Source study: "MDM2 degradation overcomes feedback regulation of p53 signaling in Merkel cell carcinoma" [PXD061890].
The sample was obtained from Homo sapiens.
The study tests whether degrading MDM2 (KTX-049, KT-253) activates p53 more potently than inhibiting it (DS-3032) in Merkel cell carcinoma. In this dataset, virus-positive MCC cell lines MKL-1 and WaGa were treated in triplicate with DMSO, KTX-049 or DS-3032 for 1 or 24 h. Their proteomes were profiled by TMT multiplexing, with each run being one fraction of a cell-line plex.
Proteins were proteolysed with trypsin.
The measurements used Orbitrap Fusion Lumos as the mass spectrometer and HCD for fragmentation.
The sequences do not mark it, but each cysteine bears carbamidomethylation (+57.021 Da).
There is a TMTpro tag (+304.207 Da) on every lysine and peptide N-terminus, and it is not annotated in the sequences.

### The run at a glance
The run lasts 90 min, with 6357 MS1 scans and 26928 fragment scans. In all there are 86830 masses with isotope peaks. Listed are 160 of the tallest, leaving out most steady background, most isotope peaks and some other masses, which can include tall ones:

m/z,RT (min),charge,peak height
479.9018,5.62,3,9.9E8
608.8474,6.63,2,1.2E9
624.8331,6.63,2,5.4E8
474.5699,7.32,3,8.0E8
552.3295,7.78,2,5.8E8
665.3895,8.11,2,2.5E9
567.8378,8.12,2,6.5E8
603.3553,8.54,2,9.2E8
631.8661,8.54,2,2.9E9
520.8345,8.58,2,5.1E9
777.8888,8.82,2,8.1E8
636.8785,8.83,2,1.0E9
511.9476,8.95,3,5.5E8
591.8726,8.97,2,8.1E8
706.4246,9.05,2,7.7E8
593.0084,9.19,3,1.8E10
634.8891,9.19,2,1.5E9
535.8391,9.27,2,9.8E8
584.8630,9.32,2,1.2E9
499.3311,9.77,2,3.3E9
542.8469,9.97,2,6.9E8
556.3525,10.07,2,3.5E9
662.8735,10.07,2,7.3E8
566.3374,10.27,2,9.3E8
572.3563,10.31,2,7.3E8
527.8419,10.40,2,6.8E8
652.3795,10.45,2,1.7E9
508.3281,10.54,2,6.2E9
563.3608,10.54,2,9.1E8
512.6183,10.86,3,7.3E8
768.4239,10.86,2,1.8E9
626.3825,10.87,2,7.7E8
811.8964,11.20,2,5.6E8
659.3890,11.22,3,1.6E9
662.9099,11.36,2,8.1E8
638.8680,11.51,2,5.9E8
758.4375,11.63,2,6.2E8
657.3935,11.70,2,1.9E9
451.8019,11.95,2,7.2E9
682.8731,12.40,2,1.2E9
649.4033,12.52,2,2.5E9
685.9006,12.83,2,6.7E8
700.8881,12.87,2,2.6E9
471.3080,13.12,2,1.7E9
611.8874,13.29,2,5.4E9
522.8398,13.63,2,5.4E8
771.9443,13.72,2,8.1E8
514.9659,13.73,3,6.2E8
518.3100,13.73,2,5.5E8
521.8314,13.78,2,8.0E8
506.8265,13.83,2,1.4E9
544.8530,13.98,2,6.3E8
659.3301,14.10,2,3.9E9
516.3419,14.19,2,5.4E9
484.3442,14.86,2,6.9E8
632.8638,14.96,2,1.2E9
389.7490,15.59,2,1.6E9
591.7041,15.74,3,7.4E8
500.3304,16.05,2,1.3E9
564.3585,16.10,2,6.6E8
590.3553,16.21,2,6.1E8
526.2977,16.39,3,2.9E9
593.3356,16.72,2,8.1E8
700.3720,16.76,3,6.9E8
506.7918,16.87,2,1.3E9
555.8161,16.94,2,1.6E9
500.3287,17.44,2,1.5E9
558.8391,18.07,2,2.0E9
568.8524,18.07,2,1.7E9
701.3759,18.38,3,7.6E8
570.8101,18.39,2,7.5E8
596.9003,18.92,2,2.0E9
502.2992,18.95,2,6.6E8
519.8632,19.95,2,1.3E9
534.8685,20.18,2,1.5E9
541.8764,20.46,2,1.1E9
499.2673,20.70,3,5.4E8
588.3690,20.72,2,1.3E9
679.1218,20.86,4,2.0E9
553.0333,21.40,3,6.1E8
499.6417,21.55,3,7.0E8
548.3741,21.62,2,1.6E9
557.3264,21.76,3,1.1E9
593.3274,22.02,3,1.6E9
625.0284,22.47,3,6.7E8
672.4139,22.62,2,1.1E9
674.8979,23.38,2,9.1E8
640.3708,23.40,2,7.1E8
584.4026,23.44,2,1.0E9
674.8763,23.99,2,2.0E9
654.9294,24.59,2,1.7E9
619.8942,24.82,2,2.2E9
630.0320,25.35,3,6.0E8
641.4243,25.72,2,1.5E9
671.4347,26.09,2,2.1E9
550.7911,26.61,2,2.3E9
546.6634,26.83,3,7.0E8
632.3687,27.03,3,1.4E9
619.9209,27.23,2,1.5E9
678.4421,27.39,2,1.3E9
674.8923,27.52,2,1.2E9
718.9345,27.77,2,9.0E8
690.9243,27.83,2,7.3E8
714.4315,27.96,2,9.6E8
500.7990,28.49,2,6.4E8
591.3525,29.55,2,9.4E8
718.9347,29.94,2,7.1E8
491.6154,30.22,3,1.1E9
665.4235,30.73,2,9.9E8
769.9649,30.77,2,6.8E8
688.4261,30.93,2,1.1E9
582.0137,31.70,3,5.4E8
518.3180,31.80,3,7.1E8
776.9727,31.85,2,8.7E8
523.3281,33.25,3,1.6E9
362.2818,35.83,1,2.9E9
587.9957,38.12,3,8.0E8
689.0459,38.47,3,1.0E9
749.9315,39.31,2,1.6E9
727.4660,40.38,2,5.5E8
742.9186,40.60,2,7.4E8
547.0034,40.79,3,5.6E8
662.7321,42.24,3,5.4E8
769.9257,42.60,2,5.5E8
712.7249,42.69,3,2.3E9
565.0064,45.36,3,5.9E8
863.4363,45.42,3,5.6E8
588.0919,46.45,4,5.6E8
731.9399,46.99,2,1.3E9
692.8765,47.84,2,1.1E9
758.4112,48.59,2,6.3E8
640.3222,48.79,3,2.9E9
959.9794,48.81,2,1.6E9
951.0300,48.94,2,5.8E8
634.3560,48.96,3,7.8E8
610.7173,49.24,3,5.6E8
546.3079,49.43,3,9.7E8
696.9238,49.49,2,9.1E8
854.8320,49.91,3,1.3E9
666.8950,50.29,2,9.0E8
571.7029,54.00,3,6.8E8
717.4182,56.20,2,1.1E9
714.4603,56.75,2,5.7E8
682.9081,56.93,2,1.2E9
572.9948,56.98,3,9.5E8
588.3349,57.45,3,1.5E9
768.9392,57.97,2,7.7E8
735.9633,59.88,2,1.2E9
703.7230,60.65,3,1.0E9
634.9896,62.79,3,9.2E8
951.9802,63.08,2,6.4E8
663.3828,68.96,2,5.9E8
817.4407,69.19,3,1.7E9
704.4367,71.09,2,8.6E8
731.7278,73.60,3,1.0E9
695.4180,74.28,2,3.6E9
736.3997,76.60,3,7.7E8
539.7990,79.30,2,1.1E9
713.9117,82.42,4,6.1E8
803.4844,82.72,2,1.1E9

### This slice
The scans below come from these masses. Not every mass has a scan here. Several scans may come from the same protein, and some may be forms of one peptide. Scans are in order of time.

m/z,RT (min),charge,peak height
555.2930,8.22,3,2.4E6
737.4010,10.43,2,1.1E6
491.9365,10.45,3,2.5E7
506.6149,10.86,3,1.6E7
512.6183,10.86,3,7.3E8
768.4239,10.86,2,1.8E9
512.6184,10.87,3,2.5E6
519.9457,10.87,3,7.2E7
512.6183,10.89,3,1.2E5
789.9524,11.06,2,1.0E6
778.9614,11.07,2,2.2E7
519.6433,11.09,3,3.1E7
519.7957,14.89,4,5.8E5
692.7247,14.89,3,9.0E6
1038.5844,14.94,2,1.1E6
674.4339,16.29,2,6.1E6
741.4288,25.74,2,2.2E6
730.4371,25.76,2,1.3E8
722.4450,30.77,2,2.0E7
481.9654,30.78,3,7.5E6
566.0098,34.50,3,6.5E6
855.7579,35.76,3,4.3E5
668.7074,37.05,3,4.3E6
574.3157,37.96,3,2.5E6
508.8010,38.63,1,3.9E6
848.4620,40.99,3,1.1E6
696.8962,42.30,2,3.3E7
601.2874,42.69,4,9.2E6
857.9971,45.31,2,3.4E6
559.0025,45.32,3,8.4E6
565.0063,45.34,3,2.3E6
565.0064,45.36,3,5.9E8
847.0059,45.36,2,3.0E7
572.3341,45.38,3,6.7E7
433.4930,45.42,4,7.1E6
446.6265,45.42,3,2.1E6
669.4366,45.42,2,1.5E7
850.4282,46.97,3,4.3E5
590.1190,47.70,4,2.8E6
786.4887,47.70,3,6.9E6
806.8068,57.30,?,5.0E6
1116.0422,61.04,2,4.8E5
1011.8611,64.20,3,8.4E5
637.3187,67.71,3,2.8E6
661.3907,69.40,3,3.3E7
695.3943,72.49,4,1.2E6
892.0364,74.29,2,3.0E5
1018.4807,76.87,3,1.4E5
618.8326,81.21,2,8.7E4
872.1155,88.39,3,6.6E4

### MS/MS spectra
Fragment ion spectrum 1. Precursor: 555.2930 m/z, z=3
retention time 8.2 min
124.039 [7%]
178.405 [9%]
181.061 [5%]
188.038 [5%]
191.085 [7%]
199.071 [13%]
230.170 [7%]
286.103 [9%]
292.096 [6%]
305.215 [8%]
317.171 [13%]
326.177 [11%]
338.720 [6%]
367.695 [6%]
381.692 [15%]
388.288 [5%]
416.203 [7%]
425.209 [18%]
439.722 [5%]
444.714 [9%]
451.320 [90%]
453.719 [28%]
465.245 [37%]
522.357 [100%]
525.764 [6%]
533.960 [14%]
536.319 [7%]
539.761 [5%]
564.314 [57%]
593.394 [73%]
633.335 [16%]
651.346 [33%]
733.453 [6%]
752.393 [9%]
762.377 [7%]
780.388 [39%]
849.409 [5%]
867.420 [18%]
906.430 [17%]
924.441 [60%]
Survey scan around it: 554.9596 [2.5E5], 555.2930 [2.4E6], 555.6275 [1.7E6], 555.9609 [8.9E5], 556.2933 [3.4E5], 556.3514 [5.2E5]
ID: CVSESGM[+15.9949]AAK
Confidence: confident, 99%
Lower-ranked matches: none
Fragment assignments: {"y2": 522.357, "y1": 451.320, "y3": 593.394, "b6": 924.441, "b2": 564.314, "b4": 780.388, "b1": 465.245, "b3": 651.346, "b5": 867.420, "b6-H2O": 906.430, "b3-H2O": 633.335, "prec-CH4SO(3+)": 533.960, "a4": 752.393, "tag ion": 305.215, "a2": 536.319, "b4-H2O": 762.377, "internal-SGM[+15.9949]": 292.096, "y5-CH4SO": 733.453, "b5-H2O": 849.409}

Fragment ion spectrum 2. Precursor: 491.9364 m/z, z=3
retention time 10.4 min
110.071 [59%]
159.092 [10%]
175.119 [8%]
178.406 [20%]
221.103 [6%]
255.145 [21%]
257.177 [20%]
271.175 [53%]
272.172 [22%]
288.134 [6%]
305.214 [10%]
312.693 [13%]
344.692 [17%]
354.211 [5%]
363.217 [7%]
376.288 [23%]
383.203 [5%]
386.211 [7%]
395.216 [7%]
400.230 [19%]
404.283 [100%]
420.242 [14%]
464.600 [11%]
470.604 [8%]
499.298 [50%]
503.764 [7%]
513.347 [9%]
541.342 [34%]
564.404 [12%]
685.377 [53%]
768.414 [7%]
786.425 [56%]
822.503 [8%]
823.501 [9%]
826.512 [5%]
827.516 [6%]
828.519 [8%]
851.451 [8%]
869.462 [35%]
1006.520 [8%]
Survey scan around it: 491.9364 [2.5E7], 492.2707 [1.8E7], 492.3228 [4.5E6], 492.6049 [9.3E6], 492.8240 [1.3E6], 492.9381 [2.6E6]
ID: VHM[+15.9949]TWVQPR
Confidence: confident, 99%
Lower-ranked matches: none
Fragment assignments: {"b1": 404.283, "H immonium": 110.071, "y6": 786.425, "b2(2+)": 271.175, "y5": 685.377, "y4": 499.298, "y7-CH4SO": 869.462, "b2": 541.342, "a1": 376.288, "y2": 272.172, "y2-NH3": 255.145, "y3": 400.230, "b3(2+)": 344.692, "W immonium": 159.092, "tag ion": 305.214, "a2": 513.347, "y8-CH4SO": 1006.520, "y1": 175.119, "prec-CH4SO(3+)": 470.604, "b4(2+)": 395.216, "y6-H2O": 768.414, "b4-H2O(2+)": 386.211, "internal-TW": 288.134, "y3-NH3": 383.203}

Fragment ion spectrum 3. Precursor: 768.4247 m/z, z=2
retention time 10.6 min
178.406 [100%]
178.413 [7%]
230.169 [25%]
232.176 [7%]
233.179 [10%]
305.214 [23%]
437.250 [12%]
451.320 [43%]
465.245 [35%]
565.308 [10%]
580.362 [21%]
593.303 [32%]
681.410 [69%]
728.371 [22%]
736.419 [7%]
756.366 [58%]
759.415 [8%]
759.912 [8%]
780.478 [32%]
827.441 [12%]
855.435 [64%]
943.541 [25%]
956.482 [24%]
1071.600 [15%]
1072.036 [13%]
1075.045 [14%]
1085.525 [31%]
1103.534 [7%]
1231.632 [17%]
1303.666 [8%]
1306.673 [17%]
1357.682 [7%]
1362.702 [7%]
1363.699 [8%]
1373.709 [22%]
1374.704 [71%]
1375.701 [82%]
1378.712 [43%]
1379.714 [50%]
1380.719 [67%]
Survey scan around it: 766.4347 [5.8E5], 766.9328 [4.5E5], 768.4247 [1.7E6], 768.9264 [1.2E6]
ID: CQYVTEK
Confidence: confident, 99%
Lower-ranked matches: none
Fragment assignments: {"y3": 681.410, "b4": 855.435, "b3": 756.366, "y1": 451.320, "b1": 465.245, "b2": 593.303, "y4": 780.478, "b6": 1085.525, "y5": 943.541, "b5": 956.482, "tag ion": 305.214, "a3": 728.371, "y2": 580.362, "y6": 1071.600, "a4": 827.441, "a1": 437.250, "a2": 565.308, "prec-NH3(2+)": 759.912, "prec-H2O(2+)": 759.415}

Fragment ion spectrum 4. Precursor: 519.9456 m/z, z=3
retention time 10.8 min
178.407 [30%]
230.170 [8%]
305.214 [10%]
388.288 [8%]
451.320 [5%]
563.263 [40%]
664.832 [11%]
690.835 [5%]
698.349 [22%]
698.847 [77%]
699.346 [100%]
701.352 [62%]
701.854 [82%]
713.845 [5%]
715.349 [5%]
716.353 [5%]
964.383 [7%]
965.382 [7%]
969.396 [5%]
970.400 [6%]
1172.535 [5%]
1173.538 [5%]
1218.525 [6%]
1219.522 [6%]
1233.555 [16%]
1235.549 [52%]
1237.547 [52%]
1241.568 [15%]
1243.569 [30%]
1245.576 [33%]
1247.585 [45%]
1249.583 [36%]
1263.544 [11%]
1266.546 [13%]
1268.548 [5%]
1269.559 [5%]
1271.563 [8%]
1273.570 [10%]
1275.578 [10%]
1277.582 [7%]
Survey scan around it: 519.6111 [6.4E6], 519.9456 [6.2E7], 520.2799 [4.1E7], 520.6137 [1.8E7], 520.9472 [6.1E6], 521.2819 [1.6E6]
ID: unknown

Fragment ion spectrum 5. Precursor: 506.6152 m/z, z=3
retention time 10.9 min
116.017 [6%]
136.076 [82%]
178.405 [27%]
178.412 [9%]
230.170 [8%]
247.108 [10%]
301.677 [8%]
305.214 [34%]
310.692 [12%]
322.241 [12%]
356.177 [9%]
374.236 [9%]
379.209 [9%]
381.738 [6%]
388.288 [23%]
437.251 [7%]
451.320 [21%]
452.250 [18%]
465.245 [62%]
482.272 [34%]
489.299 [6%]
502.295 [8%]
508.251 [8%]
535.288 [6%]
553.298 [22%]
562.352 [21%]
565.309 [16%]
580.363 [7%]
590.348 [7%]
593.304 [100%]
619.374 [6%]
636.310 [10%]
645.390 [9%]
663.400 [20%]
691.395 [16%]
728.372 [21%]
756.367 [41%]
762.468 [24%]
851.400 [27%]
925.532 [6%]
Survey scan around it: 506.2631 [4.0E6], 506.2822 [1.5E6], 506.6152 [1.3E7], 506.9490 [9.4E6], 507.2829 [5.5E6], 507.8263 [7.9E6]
Relative to scan 3, this peptide measures about 18.01 Da lighter. Recurring here: that scan's b1, b2, b3, y1 and y2. Moved by the same mass: scan 3's y3 to 663.400, y4 to 762.468, y5 to 925.532.
ID: CQYVT[-18.0106]EK
Confidence: probable, 85%
Lower-ranked matches: anything else (unlikely, 15%)
Fragment assignments: {"b2": 593.304, "Y immonium": 136.076, "b1": 465.245, "b3": 756.367, "tag ion": 305.214, "y4": 762.468, "y2-H2O": 562.352, "y1": 451.320, "a3": 728.372, "y3": 663.400, "a2": 565.309, "y3-H2O": 645.390, "y2": 580.363, "a1": 437.251, "y4(2+)": 381.738, "y5": 925.532}

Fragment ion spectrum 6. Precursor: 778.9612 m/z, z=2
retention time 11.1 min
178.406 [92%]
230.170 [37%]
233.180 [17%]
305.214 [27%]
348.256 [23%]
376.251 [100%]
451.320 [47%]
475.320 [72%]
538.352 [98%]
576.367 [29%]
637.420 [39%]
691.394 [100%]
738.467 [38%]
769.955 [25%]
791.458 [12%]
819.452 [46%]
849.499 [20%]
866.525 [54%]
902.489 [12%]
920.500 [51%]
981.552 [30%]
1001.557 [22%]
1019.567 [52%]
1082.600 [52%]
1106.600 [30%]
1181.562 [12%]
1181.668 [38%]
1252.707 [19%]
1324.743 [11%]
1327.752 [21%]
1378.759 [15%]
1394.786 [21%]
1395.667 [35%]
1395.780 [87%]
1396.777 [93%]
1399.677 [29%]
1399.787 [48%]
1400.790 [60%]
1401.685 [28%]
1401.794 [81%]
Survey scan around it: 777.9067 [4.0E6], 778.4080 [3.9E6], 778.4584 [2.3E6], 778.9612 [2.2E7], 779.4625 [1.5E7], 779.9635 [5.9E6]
ID: AVTDQTVSK
Confidence: confident, 99%
Lower-ranked matches: none
Fragment assignments: {"b4": 691.394, "b1": 376.251, "y2": 538.352, "b2": 475.320, "y5": 866.525, "y7": 1082.600, "b7": 1019.567, "b6": 920.500, "y1": 451.320, "b5": 819.452, "y3": 637.420, "y4": 738.467, "y8": 1181.668, "b8": 1106.600, "y6": 981.552, "b3": 576.367, "tag ion": 305.214, "prec-H2O(2+)": 769.955, "a1": 348.256, "b7-H2O": 1001.557, "y5-NH3": 849.499, "a5": 791.458, "b6-H2O": 902.489}

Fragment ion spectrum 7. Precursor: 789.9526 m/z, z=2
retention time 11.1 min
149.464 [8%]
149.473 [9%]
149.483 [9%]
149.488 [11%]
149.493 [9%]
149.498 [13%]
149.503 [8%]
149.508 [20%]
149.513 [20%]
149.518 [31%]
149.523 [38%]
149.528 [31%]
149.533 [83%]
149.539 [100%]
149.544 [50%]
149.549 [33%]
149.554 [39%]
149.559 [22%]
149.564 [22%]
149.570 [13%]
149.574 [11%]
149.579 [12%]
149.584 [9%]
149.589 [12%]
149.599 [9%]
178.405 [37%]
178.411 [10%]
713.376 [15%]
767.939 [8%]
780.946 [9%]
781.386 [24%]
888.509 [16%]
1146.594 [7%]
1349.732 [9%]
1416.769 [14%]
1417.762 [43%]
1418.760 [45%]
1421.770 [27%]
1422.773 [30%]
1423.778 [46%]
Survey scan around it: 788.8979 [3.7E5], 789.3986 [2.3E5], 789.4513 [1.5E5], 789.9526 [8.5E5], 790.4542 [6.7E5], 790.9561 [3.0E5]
ID: unidentified

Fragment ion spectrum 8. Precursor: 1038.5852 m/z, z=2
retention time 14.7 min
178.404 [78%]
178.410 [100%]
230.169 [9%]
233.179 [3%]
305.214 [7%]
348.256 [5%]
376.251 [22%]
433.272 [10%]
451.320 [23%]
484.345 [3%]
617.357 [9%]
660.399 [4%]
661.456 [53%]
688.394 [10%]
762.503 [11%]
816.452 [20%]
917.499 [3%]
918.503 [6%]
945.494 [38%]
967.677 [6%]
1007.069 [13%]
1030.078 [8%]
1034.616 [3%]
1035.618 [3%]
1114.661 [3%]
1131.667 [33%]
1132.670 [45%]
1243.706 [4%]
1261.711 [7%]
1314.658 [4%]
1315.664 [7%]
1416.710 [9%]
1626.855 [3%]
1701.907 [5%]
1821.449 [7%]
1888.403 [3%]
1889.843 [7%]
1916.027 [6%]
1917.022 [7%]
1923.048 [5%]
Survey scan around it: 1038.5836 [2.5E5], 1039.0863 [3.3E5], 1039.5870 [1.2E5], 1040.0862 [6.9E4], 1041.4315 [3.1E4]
ID: AGPSAQEPGSQTPLK
Confidence: confident, 99%
Lower-ranked matches: none
Fragment assignments: {"y3": 661.456, "y8 13C": 1132.670, "b7": 945.494, "y8": 1131.667, "y1": 451.320, "b1": 376.251, "b6": 816.452, "y4": 762.503, "b5": 688.394, "b2": 433.272, "b4": 617.357, "tag ion": 305.214, "a1": 348.256, "a5": 660.399, "b11": 1314.658, "a7": 917.499, "y13-NH3": 1626.855, "y7 13C": 1035.618, "y7": 1034.616}

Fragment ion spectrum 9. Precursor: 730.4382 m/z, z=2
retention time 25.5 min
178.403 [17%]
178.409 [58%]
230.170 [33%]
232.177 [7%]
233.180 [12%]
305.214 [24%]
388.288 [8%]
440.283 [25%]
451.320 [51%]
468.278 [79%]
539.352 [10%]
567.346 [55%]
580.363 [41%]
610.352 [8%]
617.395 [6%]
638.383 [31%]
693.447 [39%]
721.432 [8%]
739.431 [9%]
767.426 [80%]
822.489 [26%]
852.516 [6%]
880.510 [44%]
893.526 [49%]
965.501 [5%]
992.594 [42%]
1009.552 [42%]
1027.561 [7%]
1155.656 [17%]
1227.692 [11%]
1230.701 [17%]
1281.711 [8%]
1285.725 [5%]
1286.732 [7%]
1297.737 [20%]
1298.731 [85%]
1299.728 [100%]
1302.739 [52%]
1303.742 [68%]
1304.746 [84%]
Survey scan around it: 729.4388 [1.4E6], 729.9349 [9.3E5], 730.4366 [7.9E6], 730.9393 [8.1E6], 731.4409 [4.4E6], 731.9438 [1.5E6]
ID: YVAEIEK
Confidence: confident, 99%
Lower-ranked matches: none
Fragment assignments: {"b4": 767.426, "b1": 468.278, "b2": 567.346, "y1": 451.320, "y5": 893.526, "b5": 880.510, "b6": 1009.552, "y6": 992.594, "y2": 580.363, "y3": 693.447, "b3": 638.383, "y4": 822.489, "a1": 440.283, "tag ion": 305.214, "a2": 539.352, "a4": 739.431, "prec-H2O(2+)": 721.432, "a5": 852.516}

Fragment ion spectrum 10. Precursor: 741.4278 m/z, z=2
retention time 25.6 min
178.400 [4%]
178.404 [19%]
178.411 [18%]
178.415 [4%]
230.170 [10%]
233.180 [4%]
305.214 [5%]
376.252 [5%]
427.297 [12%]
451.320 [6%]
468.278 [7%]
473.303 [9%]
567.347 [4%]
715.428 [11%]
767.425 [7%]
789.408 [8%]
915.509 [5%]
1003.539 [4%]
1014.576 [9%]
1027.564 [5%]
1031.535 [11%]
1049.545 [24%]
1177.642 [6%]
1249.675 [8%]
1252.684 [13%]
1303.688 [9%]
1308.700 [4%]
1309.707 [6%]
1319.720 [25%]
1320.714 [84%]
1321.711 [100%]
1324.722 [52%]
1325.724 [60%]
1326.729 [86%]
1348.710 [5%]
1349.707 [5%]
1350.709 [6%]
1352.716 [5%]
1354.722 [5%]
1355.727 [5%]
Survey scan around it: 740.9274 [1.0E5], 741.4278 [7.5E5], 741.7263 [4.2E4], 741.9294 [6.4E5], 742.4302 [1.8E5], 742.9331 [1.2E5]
ID: YVAEIEK + a sodium ion in place of a proton (+21.982 Da) (site open)
Confidence: unlikely, 35%
Lower-ranked matches: anything else (likely, 65%)
Fragment assignments: {"b6": 1031.535, "y3": 715.428, "y6": 1014.576, "b4": 767.425, "b1": 468.278, "y1": 451.320, "y5": 915.509, "tag ion": 305.214, "a6": 1003.539, "b2": 567.347}

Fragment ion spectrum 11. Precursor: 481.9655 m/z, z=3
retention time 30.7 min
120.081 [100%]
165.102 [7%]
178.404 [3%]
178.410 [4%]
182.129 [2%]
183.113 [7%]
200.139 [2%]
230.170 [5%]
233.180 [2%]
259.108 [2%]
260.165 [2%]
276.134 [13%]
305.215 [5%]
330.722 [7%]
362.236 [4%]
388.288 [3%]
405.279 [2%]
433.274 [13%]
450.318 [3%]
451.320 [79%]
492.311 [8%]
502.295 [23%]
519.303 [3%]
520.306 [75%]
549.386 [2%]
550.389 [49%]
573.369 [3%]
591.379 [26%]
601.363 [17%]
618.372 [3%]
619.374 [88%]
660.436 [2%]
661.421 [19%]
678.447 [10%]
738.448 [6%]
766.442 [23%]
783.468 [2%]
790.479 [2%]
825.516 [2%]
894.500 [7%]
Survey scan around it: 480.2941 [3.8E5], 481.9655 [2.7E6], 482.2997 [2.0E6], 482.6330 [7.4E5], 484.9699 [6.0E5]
ID: GASVFQVK
Confidence: confident, 99%
Lower-ranked matches: none
Fragment assignments: {"F immonium": 120.081, "b4": 619.374, "y1": 451.320, "b3": 520.306, "y2": 550.389, "a4": 591.379, "b5": 766.442, "b3-H2O": 502.295, "y3-NH3": 661.421, "b4-H2O": 601.363, "b2": 433.274, "internal-FQ": 276.134, "y3": 678.447, "a3": 492.311, "b6": 894.500, "a5": 738.448, "tag ion": 305.215, "b1": 362.236, "y3-H2O": 660.436, "a2": 405.279, "y4": 825.516}

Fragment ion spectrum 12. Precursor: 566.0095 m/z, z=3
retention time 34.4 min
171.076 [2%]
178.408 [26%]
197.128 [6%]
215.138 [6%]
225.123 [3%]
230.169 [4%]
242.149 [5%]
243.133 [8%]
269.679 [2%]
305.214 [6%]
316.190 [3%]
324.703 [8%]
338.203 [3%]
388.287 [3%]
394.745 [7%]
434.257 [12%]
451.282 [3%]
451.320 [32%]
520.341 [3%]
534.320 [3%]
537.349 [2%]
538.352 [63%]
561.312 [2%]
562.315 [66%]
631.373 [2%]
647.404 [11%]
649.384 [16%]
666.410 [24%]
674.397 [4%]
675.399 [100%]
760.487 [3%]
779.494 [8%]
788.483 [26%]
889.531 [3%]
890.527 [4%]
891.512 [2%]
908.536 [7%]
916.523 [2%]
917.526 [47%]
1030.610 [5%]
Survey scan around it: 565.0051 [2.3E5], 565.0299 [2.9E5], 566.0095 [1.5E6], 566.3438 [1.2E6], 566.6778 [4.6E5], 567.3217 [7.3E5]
ID: EQIIELQSK
Confidence: confident, 99%
Lower-ranked matches: none
Fragment assignments: {"b3": 675.399, "b2": 562.315, "y2": 538.352, "b5": 917.526, "y1": 451.320, "b4": 788.483, "y3": 666.410, "y3-NH3": 649.384, "b1": 434.257, "a3": 647.404, "internal-IE": 243.133, "y3-H2O(2+)": 324.703, "y4": 779.494, "y5": 908.536, "internal-IE-CO": 215.138, "tag ion": 305.214, "b6": 1030.610, "internal-QI": 242.149, "y5-H2O": 890.527, "internal-IE-H2O": 225.123, "a5": 889.531, "y2-H2O": 520.341, "a2": 534.320, "a4": 760.487, "y5-NH3": 891.512, "y2(2+)": 269.679}

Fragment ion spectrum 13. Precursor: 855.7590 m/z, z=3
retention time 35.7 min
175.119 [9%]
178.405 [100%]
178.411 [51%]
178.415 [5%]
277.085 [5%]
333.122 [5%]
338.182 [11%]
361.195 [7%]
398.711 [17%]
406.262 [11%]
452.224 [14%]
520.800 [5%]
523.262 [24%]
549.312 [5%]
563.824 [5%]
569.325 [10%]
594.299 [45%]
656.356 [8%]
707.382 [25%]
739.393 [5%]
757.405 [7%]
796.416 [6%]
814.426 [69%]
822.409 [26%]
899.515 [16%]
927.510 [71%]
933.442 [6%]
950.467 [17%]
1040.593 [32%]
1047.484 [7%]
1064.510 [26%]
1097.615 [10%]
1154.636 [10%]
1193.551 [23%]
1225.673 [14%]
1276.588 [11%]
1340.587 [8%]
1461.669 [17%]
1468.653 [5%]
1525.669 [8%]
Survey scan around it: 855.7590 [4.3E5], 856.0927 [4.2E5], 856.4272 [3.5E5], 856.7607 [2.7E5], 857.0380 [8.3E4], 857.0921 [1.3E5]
ID: TYSTGLLGGAM[+15.9949]ENQDIAANYR
Confidence: confident, 99%
Lower-ranked matches: none
Fragment assignments: {"b6": 927.510, "b5": 814.426, "y5": 594.299, "b7": 1040.593, "y9": 1064.510, "y7": 822.409, "y6": 707.382, "y4": 523.262, "y10": 1193.551, "y8": 950.467, "y14-CH4SO": 1461.669, "a6": 899.515, "b10": 1225.673, "y3": 452.224, "b1": 406.262, "y2": 338.182, "y11-CH4SO": 1276.588, "b8": 1097.615, "b9": 1154.636, "b2": 569.325, "y1": 175.119, "b3": 656.356, "y14": 1525.669, "y11": 1340.587, "b4": 757.405, "y9-NH3": 1047.484, "y8-NH3": 933.442, "b5-H2O": 796.416, "internal-M[+15.9949]E": 277.085, "b4-H2O": 739.393, "internal-GGAM[+15.9949]": 333.122, "y13": 1468.653}

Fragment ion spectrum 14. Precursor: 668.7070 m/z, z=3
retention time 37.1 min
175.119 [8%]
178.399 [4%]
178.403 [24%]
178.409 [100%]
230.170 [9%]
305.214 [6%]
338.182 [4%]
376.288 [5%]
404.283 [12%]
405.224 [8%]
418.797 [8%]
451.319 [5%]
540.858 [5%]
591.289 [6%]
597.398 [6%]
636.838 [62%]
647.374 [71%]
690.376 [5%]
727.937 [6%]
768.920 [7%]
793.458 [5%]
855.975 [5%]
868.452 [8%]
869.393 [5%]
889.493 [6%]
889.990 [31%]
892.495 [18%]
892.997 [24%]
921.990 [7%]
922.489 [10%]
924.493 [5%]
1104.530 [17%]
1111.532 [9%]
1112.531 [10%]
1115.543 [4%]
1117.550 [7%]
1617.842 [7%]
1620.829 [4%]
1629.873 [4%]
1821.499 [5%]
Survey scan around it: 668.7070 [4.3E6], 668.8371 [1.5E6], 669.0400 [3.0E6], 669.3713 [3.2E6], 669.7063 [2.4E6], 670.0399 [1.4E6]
ID: VKPFICTMPM[+15.9949]R
Confidence: likely, 75%
Lower-ranked matches: VKPFICTM[+15.9949]PMR (unlikely, 15%)
Fragment assignments for the first candidate: {"prec-CH4SO(3+)": 647.374, "y9-CH4SO": 1104.530, "b1": 404.283, "y1": 175.119, "b2(2+)": 418.797, "b5(2+)": 597.398, "tag ion": 305.214, "b7(2+)": 727.937, "a1": 376.288, "b4(2+)": 540.858, "b8(2+)": 793.458}

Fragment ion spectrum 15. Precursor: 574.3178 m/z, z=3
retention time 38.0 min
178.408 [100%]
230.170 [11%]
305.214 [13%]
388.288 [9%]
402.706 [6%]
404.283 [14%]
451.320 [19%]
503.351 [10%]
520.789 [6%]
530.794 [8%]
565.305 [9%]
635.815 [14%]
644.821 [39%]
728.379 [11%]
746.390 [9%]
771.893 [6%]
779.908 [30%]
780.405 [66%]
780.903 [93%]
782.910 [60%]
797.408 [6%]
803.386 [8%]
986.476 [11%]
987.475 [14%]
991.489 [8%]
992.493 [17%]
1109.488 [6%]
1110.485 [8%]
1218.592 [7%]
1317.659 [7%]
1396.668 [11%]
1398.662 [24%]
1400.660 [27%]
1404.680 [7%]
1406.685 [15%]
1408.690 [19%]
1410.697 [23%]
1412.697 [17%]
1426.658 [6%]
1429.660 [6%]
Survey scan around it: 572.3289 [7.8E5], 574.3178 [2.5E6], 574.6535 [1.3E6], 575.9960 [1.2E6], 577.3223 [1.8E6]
ID: no peptide assigned

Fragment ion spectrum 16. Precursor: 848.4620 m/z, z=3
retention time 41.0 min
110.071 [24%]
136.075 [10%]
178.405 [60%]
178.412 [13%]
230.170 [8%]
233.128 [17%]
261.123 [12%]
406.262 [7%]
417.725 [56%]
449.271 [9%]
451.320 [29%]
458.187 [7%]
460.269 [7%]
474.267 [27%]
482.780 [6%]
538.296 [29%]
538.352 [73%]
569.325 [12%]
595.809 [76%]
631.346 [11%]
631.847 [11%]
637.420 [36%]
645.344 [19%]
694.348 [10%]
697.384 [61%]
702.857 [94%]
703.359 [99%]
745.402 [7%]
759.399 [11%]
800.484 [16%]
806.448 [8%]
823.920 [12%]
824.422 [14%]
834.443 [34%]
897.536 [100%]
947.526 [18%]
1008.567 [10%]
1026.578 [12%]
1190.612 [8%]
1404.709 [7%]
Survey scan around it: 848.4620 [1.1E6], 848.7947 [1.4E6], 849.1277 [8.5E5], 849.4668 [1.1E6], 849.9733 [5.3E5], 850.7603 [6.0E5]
ID: TYQHLQDVDIEPYVSK
Confidence: confident, 99%
Lower-ranked matches: none
Fragment assignments: {"y5": 897.536, "b9(2+) 13C": 703.359, "b9(2+)": 702.857, "b7(2+)": 595.809, "y2": 538.352, "b3": 697.384, "b4(2+)": 417.725, "y3": 637.420, "b4": 834.443, "b6(2+)": 538.296, "y1": 451.320, "b5(2+)": 474.267, "H immonium": 110.071, "b8(2+)": 645.344, "b5": 947.526, "internal-PY-CO": 233.128, "y4": 800.484, "b11(2+) 13C": 824.422, "y6": 1026.578, "b2": 569.325, "internal-PY": 261.123, "b11(2+)": 823.920, "b10(2+)": 759.399, "b9-NH3(2+)": 694.348, "Y immonium": 136.075, "y6-H2O": 1008.567, "y5(2+)": 449.271, "a4": 806.448, "b7": 1190.612, "b9": 1404.709, "internal-QDVD": 458.187, "b1": 406.262}

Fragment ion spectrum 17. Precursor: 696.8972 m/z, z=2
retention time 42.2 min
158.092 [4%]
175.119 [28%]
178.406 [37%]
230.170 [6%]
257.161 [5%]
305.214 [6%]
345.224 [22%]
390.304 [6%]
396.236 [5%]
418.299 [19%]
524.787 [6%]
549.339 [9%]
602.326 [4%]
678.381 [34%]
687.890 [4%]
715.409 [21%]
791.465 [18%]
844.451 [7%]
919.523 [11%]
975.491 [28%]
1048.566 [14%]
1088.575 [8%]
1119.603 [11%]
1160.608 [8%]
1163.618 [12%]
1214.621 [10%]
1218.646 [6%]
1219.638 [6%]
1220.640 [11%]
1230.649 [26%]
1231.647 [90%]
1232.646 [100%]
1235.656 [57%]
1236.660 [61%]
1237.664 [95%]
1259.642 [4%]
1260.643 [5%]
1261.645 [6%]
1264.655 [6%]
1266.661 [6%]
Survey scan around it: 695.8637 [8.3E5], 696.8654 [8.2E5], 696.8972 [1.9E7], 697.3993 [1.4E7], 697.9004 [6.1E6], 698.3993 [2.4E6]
ID: LMELQEAVR
Confidence: confident, 99%
Lower-ranked matches: none
Fragment assignments: {"b3": 678.381, "y1": 175.119, "y8": 975.491, "y3": 345.224, "y6": 715.409, "b1": 418.299, "b4": 791.465, "b6": 1048.566, "b7": 1119.603, "b5": 919.523, "b2": 549.339, "y7": 844.451, "a1": 390.304, "tag ion": 305.214, "y2-NH3": 257.161, "prec-H2O(2+)": 687.890, "y1-NH3": 158.092, "y5": 602.326}

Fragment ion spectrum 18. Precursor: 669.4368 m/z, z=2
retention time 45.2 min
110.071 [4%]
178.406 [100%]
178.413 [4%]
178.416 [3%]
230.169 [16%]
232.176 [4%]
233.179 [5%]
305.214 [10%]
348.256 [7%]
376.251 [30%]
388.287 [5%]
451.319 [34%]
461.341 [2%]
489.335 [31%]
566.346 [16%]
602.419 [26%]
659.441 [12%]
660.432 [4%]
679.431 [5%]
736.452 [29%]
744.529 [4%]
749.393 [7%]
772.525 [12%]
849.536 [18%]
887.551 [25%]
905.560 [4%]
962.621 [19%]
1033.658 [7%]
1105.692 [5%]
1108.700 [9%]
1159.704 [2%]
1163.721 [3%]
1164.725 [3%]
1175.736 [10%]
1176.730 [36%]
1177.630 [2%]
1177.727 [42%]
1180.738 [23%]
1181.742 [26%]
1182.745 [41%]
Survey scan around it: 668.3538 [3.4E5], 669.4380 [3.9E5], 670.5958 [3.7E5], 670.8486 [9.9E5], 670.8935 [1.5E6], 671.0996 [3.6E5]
ID: ALLGLDK
Confidence: confident, 99%
Lower-ranked matches: none
Fragment assignments: {"y1": 451.319, "b2": 489.335, "b1": 376.251, "y4": 736.452, "b3": 602.419, "b6": 887.551, "y6": 962.621, "y5": 849.536, "y2": 566.346, "b5": 772.525, "b4": 659.441, "tag ion": 305.214, "a1": 348.256, "y3": 679.431, "prec-H2O(2+)": 660.432, "a5": 744.529, "a2": 461.341}

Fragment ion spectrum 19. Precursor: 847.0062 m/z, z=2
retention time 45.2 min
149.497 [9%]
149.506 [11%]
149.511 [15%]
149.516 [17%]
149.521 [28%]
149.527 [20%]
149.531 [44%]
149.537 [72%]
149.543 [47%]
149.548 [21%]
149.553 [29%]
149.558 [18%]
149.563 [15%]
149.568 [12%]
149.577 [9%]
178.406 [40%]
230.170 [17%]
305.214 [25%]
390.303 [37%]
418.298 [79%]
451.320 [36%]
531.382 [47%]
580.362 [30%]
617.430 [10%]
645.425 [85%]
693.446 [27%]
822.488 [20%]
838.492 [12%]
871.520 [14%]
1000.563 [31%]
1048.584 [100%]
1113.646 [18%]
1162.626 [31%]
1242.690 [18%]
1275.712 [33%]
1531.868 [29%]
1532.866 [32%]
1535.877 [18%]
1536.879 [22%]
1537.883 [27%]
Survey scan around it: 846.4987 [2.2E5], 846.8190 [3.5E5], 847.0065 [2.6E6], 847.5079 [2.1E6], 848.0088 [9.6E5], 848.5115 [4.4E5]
ID: ILNPEEIEK
Confidence: confident, 99%
Lower-ranked matches: none
Fragment assignments: {"y6": 1048.584, "b3": 645.425, "b1": 418.298, "b2": 531.382, "a1": 390.303, "y1": 451.320, "y8": 1275.712, "b6": 1000.563, "y7": 1162.626, "y2": 580.362, "y3": 693.446, "tag ion": 305.214, "y4": 822.488, "b7": 1113.646, "b8": 1242.690, "b5": 871.520, "prec-NH3(2+)": 838.492, "a3": 617.430}

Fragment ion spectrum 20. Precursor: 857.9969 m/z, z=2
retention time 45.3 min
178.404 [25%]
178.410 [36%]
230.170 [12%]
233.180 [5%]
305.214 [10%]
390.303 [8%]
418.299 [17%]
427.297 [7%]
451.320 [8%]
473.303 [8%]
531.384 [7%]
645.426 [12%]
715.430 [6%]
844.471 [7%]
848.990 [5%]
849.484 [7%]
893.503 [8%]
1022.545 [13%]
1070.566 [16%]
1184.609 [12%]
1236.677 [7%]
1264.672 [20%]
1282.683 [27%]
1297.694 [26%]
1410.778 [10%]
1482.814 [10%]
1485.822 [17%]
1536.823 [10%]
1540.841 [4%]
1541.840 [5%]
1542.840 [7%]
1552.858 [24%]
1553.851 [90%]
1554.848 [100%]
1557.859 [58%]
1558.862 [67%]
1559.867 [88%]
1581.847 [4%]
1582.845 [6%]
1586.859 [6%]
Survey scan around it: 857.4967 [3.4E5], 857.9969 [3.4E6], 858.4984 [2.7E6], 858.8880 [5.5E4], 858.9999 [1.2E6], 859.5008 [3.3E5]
Against scan 19, this peptide measures about 21.98 Da heavier. Recurring here: scan 19's b1, b2, b3 and y1. Shifted by that mass: scan 19's b5 to 893.503, b6 to 1022.545, b8 to 1264.672, y6 to 1070.566, y7 to 1184.609.
ID: ILNPEEIEK + a sodium ion in place of a proton (+21.982 Da) (site open)
Confidence: probable, 90%
Lower-ranked matches: none
Fragment assignments: {"y8": 1297.694, "b8": 1264.672, "b1": 418.299, "y6": 1070.566, "b6": 1022.545, "y7": 1184.609, "b3": 645.426, "tag ion": 305.214, "b5": 893.503, "a1": 390.303, "y1": 451.320, "a8": 1236.677, "b2": 531.384, "prec-NH3(2+)": 849.484, "prec-H2O(2+)": 848.990}

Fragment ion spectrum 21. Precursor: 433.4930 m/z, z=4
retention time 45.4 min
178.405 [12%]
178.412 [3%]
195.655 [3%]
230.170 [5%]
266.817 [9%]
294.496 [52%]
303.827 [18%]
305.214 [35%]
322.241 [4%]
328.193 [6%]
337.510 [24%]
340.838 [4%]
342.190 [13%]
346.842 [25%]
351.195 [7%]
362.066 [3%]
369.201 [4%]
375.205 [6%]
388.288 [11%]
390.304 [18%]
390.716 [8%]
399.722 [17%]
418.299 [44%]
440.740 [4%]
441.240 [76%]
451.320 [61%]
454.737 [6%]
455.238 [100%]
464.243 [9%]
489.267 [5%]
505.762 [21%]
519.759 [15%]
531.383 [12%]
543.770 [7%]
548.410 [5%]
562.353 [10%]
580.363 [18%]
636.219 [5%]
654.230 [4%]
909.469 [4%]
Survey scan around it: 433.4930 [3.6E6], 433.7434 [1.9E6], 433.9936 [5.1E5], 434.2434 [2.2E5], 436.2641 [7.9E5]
Against scan 19, the neutral mass is about 37.95 Da heavier. Recurring here: scan 19's b1, b2, y1 and y2. Moved by the same mass: that scan's b5 to 909.469.
ID: ILNPEEIEK + a calcium ion in place of two protons (+37.947 Da) (site open)
Confidence: probable, 90%
Lower-ranked matches: none
Fragment assignments: {"y1": 451.320, "b1": 418.299, "tag ion": 305.214, "a1": 390.304, "y2": 580.363, "b2": 531.383, "y2-H2O": 562.353, "y6(2+)": 543.770, "internal-PE[+37.9469]EIE": 636.219, "b5": 909.469}

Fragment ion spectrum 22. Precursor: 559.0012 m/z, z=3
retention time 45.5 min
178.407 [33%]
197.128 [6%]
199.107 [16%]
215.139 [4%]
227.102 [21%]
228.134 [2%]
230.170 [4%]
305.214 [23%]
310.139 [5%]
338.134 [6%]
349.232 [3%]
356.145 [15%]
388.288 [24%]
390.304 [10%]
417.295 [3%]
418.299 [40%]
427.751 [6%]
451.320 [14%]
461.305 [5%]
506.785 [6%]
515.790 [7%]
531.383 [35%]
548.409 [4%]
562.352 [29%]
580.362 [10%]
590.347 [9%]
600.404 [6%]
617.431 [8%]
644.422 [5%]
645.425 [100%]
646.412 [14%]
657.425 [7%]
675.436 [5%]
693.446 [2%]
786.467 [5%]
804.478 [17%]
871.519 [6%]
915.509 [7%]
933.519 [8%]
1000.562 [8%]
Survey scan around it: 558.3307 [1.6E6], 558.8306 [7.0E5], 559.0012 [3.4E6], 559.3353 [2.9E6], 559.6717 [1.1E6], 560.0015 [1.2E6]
Against scan 19, this peptide measures about 18.02 Da lighter. Shared peaks include that scan's b1, b2, b3, b5, b6 and y1. Moved by the same mass: that scan's y2 to 562.352, y3 to 675.436, y4 to 804.478.
ID: ILNPEEIE[-18.0106]K
Confidence: likely, 65%
Lower-ranked matches: ILNPEE[-18.0106]IEK (unlikely, 10%); anything else (unlikely, 25%)
Fragment assignments for the first candidate: {"b3": 645.425, "b1": 418.299, "b2": 531.383, "y2": 562.352, "tag ion": 305.214, "internal-PE": 227.102, "y4": 804.478, "internal-PE-CO": 199.107, "internal-PEE": 356.145, "y1": 451.320, "a1": 390.304, "a3": 617.431, "y5": 933.519, "b6": 1000.562, "y6(2+)": 515.790, "y5-H2O": 915.509, "y3-H2O": 657.425, "internal-PEE-H2O": 338.134, "b5": 871.519, "y6-H2O(2+)": 506.785, "y3": 675.436, "y4-H2O": 786.467, "internal-LN": 228.134}

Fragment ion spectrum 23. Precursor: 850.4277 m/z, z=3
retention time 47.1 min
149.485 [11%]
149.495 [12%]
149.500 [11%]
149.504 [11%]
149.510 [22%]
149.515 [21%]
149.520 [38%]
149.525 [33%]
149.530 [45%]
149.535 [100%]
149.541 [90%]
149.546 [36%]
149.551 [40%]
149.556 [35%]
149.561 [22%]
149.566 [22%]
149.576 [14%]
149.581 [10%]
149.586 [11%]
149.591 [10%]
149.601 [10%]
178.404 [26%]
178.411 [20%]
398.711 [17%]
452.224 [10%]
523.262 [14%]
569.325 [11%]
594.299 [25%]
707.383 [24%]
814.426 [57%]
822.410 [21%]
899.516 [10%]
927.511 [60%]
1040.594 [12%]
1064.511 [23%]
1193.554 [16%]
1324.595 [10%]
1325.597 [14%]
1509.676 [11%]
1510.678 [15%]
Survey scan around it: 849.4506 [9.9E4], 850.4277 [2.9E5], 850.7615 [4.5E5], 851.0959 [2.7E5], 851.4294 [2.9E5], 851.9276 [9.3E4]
Against scan 13, this peptide measures about 15.99 Da lighter. Recurring here: that scan's b7, y3, y4, y5, y6, y7, y9 and y10. Moved by the same mass: that scan's y11 to 1324.595, y14 to 1509.676.
ID: TYSTGLLGGAMENQDIAANYR
Confidence: confident, 99%
Lower-ranked matches: none
Fragment assignments: {"b6": 927.511, "b5": 814.426, "y5": 594.299, "y6": 707.383, "y9": 1064.511, "y7": 822.410, "y10": 1193.554, "y14 13C": 1510.678, "y4": 523.262, "y11 13C": 1325.597, "b7": 1040.594, "b2": 569.325, "y14": 1509.676, "y3": 452.224, "a6": 899.516, "y11": 1324.595}

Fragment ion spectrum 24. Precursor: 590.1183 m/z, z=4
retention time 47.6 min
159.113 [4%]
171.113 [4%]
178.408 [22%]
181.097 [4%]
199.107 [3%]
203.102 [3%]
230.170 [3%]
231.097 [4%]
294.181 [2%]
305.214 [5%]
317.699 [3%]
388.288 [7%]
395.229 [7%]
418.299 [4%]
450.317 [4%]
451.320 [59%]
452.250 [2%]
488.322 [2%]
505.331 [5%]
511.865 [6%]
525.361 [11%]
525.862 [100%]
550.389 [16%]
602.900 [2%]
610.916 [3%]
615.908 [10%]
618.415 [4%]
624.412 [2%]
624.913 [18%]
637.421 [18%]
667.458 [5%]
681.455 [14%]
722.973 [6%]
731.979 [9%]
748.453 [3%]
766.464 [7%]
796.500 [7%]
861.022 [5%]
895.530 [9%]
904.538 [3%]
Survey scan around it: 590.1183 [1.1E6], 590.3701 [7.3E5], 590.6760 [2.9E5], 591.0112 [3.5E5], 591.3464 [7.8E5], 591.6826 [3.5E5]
ID: LSLKPTLTEESVK
Confidence: confident, 99%
Lower-ranked matches: none
Fragment assignments: {"b4(2+)": 525.862, "y1": 451.320, "y3": 637.421, "b6(2+)": 624.913, "y2": 550.389, "b7(2+)": 681.455, "b6-H2O(2+)": 615.908, "b11-H2O(2+)": 895.530, "b8(2+)": 731.979, "y4": 766.464, "b9(2+)": 796.500, "b8-H2O(2+)": 722.973, "tag ion": 305.214, "b10(2+)": 861.022, "b2": 505.331, "internal-PT-CO": 171.113, "internal-TE": 231.097, "b1": 418.299, "b3": 618.415, "internal-PT-H2O": 181.097, "internal-TE-CO": 203.102, "y4-H2O": 748.453, "internal-PT": 199.107, "b11(2+)": 904.538}

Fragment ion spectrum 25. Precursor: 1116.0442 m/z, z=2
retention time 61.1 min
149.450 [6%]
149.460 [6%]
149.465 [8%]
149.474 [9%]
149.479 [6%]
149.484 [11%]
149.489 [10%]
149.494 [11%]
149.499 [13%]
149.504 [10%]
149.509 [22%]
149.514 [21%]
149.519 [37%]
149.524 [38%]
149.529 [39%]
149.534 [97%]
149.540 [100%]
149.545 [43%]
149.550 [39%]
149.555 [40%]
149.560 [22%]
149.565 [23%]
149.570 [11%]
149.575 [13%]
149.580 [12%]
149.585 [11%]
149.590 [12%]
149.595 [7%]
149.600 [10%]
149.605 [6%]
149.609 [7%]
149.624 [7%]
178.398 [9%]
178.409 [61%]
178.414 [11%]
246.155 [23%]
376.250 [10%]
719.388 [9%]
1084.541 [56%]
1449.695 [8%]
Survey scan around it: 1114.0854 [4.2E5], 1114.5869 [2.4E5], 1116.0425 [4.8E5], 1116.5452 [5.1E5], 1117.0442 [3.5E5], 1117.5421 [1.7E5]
ID: ALDDNVCM[+15.9949]AFAGLTADAR
Confidence: possible, 50%
Lower-ranked matches: anything else (possible, 50%)
Fragment assignments: {"y2": 246.155, "b1": 376.250, "b4": 719.388}

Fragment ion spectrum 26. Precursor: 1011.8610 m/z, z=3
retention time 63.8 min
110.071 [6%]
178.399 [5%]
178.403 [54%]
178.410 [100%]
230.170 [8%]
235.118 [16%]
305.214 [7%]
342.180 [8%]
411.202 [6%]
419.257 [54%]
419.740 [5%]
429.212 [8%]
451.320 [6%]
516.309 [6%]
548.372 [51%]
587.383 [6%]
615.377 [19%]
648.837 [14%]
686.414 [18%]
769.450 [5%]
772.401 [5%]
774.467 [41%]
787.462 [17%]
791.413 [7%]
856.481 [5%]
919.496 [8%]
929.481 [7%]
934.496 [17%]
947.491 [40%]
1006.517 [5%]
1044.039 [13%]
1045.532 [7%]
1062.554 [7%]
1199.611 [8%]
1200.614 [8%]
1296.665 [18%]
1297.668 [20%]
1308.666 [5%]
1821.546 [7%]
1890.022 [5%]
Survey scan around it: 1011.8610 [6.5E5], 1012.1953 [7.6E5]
ID: NPVATCPPFSLFTPHQCPEPK as its M+1 isotope
Confidence: confident, 99%
Lower-ranked matches: none
Fragment assignments: {"b1": 419.257, "y2": 548.372, "y4": 774.467, "b6": 947.491, "y8 13C": 1297.668, "b3": 615.377, "y8": 1296.665, "b4": 686.414, "y5": 934.496, "b5": 787.462, "internal-PH": 235.118, "y8(2+)": 648.837, "internal-PPFS": 429.212, "internal-PPF": 342.180, "y7 13C": 1200.614, "a6": 919.496, "y7": 1199.611, "y6": 1062.554, "y6-NH3": 1045.532, "tag ion": 305.214, "b6-H2O": 929.481, "y1": 451.320, "a3": 587.383, "H immonium": 110.071, "b2": 516.309, "b5-H2O": 769.450}

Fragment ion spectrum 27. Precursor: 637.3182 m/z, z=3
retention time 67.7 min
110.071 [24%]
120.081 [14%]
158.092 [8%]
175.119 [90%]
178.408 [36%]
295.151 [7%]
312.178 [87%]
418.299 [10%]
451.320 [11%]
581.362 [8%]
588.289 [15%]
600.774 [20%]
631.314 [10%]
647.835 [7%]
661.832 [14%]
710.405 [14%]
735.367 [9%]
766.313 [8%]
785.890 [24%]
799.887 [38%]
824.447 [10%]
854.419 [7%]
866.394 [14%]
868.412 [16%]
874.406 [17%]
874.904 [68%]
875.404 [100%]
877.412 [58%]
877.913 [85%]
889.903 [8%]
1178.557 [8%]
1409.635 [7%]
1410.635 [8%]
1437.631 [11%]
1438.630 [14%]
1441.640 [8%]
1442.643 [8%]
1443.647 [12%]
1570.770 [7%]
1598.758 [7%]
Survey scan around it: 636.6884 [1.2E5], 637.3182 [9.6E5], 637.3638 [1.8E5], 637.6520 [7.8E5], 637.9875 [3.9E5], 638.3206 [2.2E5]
ID: no reliable match

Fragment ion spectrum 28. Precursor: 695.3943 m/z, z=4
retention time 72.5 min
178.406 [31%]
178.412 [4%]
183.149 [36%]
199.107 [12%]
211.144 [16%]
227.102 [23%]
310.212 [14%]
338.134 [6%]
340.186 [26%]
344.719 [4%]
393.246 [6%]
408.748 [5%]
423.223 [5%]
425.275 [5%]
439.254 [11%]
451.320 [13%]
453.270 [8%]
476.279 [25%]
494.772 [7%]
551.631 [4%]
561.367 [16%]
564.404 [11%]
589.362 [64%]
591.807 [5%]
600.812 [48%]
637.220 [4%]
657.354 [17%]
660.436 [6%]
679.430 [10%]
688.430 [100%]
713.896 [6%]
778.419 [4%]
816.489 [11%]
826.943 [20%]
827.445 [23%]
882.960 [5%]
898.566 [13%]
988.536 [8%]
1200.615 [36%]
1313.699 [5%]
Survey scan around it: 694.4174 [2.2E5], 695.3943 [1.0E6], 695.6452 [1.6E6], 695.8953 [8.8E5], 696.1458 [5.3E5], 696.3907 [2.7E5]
ID: NGIVPIVEPEILPDGDHDLK
Confidence: confident, 99%
Lower-ranked matches: none
Fragment assignments: {"b4": 688.430, "b3": 589.362, "y8(2+)": 600.812, "y8": 1200.615, "internal-PI-CO": 183.149, "internal-PEI": 340.186, "b2": 476.279, "y12(2+) 13C": 827.445, "internal-EP": 227.102, "y12(2+)": 826.943, "y9(2+)": 657.354, "a3": 561.367, "internal-PI": 211.144, "internal-IVP": 310.212, "b6": 898.566, "y1": 451.320, "internal-EP-CO": 199.107, "y2": 564.404, "internal-PIVE": 439.254, "y4": 816.489, "y3": 679.430, "internal-PEIL": 453.270, "y6": 988.536, "y6(2+)": 494.772, "y10(2+)": 713.896, "a4": 660.436, "y13-NH3(2+)": 882.960, "y9": 1313.699, "y4(2+)": 408.748, "y8-H2O(2+)": 591.807, "internal-PDGDHD": 637.220, "y11(2+)": 778.419, "y12(3+)": 551.631}

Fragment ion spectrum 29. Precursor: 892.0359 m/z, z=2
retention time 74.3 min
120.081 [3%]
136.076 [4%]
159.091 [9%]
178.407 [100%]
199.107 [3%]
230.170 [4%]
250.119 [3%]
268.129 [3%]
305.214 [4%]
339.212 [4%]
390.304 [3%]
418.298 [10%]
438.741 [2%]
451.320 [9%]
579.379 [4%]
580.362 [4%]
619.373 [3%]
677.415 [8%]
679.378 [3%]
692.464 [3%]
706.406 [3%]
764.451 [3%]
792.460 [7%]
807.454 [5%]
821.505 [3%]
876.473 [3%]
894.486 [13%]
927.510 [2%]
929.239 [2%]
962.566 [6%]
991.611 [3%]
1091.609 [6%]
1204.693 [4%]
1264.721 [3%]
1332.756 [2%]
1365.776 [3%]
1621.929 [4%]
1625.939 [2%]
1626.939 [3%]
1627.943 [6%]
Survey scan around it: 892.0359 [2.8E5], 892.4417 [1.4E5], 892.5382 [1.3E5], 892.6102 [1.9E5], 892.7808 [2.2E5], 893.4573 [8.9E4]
ID: LTCLVAELQK
Confidence: confident, 99%
Lower-ranked matches: none
Fragment assignments: {"b1": 418.298, "y1": 451.320, "b4": 792.460, "b7": 1091.609, "b6": 962.566, "tag ion": 305.214, "y2": 579.379, "b8": 1204.693, "b3": 679.378, "y4": 821.505, "y9": 1365.776, "a1": 390.304, "y3": 692.464, "y8": 1264.721, "y6": 991.611, "b9": 1332.756}

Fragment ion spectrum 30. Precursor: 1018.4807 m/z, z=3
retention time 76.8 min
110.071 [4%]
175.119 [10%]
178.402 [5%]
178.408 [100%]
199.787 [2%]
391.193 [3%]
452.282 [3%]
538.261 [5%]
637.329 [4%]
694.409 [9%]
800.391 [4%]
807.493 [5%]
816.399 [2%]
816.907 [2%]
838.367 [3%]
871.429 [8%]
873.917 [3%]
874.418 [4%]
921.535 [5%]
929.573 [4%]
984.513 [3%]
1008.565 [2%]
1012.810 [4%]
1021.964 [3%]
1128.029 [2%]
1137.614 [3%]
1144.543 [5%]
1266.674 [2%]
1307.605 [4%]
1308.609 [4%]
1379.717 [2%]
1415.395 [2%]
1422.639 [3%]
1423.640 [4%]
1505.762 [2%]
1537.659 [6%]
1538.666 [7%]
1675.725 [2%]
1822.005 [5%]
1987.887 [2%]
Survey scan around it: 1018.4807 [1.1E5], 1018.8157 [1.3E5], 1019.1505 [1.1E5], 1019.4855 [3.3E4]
ID: FLELNSEQNHDDYCLAYVFTDR
Confidence: confident, 99%
Lower-ranked matches: none
Fragment assignments: {"y1": 175.119, "b3": 694.409, "y7": 871.429, "y12 13C": 1538.666, "y12": 1537.659, "y4": 538.261, "y9": 1144.543, "b5": 921.535, "b4": 807.493, "y10 13C": 1308.609, "prec-NH3(3+)": 1012.810, "y6": 800.391, "y10": 1307.605, "y5": 637.329, "y11 13C": 1423.640, "H immonium": 110.071, "b12(2+) 13C": 874.418, "b7": 1137.614, "y11": 1422.639, "b1": 452.282, "y8": 984.513, "y3": 391.193, "b12(2+)": 873.917, "b11(2+) 13C": 816.907, "b6": 1008.565, "b9": 1379.717, "b11(2+)": 816.399}

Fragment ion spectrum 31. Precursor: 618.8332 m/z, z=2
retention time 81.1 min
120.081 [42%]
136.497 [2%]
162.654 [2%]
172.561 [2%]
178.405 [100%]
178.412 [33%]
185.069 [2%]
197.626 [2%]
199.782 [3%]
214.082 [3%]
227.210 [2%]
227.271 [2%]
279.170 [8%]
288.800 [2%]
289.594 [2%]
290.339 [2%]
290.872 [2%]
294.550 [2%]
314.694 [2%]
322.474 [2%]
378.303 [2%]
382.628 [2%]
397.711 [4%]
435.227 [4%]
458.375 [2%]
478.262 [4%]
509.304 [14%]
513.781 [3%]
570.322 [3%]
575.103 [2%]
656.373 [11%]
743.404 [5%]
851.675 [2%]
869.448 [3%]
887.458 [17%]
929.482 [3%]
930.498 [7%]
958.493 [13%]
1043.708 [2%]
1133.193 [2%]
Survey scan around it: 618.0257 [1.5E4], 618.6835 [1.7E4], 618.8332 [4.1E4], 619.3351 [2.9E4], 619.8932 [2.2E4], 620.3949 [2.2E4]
ID: FGFSSGAFL
Confidence: confident, 99%
Lower-ranked matches: none
Fragment assignments: {"F immonium": 120.081, "b6": 887.458, "b2": 509.304, "b7": 958.493, "b3": 656.373, "y2": 279.170, "a7": 930.498, "b4": 743.404, "b6-H2O": 869.448}

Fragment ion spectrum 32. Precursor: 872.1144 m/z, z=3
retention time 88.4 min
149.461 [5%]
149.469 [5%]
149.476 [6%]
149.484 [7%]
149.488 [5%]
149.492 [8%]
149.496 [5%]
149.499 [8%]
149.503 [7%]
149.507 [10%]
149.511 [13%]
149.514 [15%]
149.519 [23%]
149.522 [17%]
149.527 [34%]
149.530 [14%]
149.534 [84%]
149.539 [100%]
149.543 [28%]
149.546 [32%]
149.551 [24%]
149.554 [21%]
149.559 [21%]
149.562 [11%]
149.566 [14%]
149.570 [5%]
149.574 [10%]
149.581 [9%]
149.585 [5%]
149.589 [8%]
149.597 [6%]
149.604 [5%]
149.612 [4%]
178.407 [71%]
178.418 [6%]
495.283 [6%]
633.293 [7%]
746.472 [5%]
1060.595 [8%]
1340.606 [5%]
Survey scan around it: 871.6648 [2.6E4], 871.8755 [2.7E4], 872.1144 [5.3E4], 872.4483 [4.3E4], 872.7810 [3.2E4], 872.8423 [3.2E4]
ID: no confident match

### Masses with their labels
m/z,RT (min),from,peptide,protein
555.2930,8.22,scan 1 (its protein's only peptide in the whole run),CVSESGM[+15.9949]AAK,ZFYVE26 (rests on one peptide)
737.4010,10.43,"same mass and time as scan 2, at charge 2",VHM[+15.9949]TWVQPR,PSMD13
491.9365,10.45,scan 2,VHM[+15.9949]TWVQPR,PSMD13
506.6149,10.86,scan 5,CQYVT[-18.0106]EK,ALDOA (or a close relative)
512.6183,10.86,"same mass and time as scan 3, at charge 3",CQYVTEK,ALDOA (or a close relative)
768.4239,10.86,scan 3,CQYVTEK,ALDOA (or a close relative)
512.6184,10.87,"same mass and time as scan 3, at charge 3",CQYVTEK,ALDOA (or a close relative)
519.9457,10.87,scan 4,unassigned,-
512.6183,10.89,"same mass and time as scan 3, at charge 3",CQYVTEK,ALDOA (or a close relative)
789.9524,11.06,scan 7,unassigned,-
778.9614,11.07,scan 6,AVTDQTVSK,COIL
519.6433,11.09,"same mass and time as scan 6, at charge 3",AVTDQTVSK,COIL
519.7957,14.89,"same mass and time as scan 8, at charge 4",AGPSAQEPGSQTPLK,SPAG9
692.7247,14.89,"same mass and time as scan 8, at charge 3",AGPSAQEPGSQTPLK,SPAG9
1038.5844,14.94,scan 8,AGPSAQEPGSQTPLK,SPAG9
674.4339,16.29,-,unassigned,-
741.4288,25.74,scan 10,"YVAEIEK, carrying a sodium ion in place of a proton (+21.982 Da) at an undetermined site (only a guess)","PSMA7, if the peptide is right"
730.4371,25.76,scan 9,YVAEIEK,PSMA7
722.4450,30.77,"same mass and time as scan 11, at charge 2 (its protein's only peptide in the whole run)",GASVFQVK,MAIP1 (rests on one peptide)
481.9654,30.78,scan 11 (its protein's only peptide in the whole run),GASVFQVK,MAIP1 (rests on one peptide)
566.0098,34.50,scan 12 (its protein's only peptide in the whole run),EQIIELQSK,RB1CC1 (rests on one peptide)
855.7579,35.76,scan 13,TYSTGLLGGAM[+15.9949]ENQDIAANYR,DCAF1
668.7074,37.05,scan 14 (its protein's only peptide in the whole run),VKPFICTMPM[+15.9949]R (site uncertain),CFAP20 (rests on one peptide)
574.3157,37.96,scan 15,unassigned,-
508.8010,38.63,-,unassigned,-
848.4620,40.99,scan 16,TYQHLQDVDIEPYVSK,SPAG9
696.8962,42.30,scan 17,LMELQEAVR,SPAG9 (or a close relative)
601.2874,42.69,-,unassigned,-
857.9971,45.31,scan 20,"ILNPEEIEK and a sodium ion in place of a proton (+21.982 Da), position not fixed by the fragments",PSMA7
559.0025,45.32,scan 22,ILNPEEIE[-18.0106]K (uncertain),"PSMA7, if the peptide is right"
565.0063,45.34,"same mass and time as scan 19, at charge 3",ILNPEEIEK,PSMA7
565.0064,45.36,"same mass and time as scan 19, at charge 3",ILNPEEIEK,PSMA7
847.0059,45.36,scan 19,ILNPEEIEK,PSMA7
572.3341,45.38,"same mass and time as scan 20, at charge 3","ILNPEEIEK, carrying a sodium ion in place of a proton (+21.982 Da) at an undetermined site",PSMA7
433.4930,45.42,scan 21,ILNPEEIEK + a calcium ion in place of two protons (+37.947 Da) (site open),PSMA7
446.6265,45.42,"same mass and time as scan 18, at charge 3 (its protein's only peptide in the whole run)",ALLGLDK,RAB11FIP1 (rests on one peptide)
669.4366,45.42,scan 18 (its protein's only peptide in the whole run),ALLGLDK,RAB11FIP1 (rests on one peptide)
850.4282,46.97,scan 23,TYSTGLLGGAMENQDIAANYR,DCAF1
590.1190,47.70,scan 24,LSLKPTLTEESVK,CDH2
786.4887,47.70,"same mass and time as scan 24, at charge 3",LSLKPTLTEESVK,CDH2
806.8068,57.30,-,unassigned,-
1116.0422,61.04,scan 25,ALDDNVCM[+15.9949]AFAGLTADAR (only a guess),"PSMA7, if the peptide is right"
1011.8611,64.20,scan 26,NPVATCPPFSLFTPHQCPEPK as its M+1 isotope,DCAF1
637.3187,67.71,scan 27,unassigned,-
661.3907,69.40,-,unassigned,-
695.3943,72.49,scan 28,NGIVPIVEPEILPDGDHDLK,ALDOA (or a close relative)
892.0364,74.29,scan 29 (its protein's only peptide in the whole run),LTCLVAELQK,FYCO1 (rests on one peptide)
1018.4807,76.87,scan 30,FLELNSEQNHDDYCLAYVFTDR,ADAM10
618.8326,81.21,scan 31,FGFSSGAFL,COIL
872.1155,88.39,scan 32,unassigned,-

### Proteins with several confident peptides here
- Scans 3, 5 and 28: 2 peptides of Fructose-bisphosphate aldolase A (ALDOA, P04075). These scans cover residues 181-200 and 202-208 of its 364 residues. Each could also come from a close relative.
- Scans 6 and 31: 2 peptides of Coilin (COIL, P38432). These scans cover residues 49-57 and 152-160 of its 576 residues.
- Scans 8, 16 and 17: 3 peptides of C-Jun-amino-terminal kinase-interacting protein 4 (SPAG9, O60271). These scans cover residues 522-530, 1119-1134 and 1253-1267 of its 1321 residues. 1 of the peptides could also come from a close relative.
- Scans 9, 19, 20 and 21: 2 peptides of Proteasome subunit alpha type-7 (PSMA7, O14818). These scans cover residues 219-234 of its 248 residues. Scans 10, 22 and 25 may belong here too.
- Scans 13, 23 and 26: 2 peptides of DDB1- and CUL4-associated factor 1 (DCAF1, Q9Y4B6). These scans cover residues 145-165 and 1021-1041 of its 1507 residues.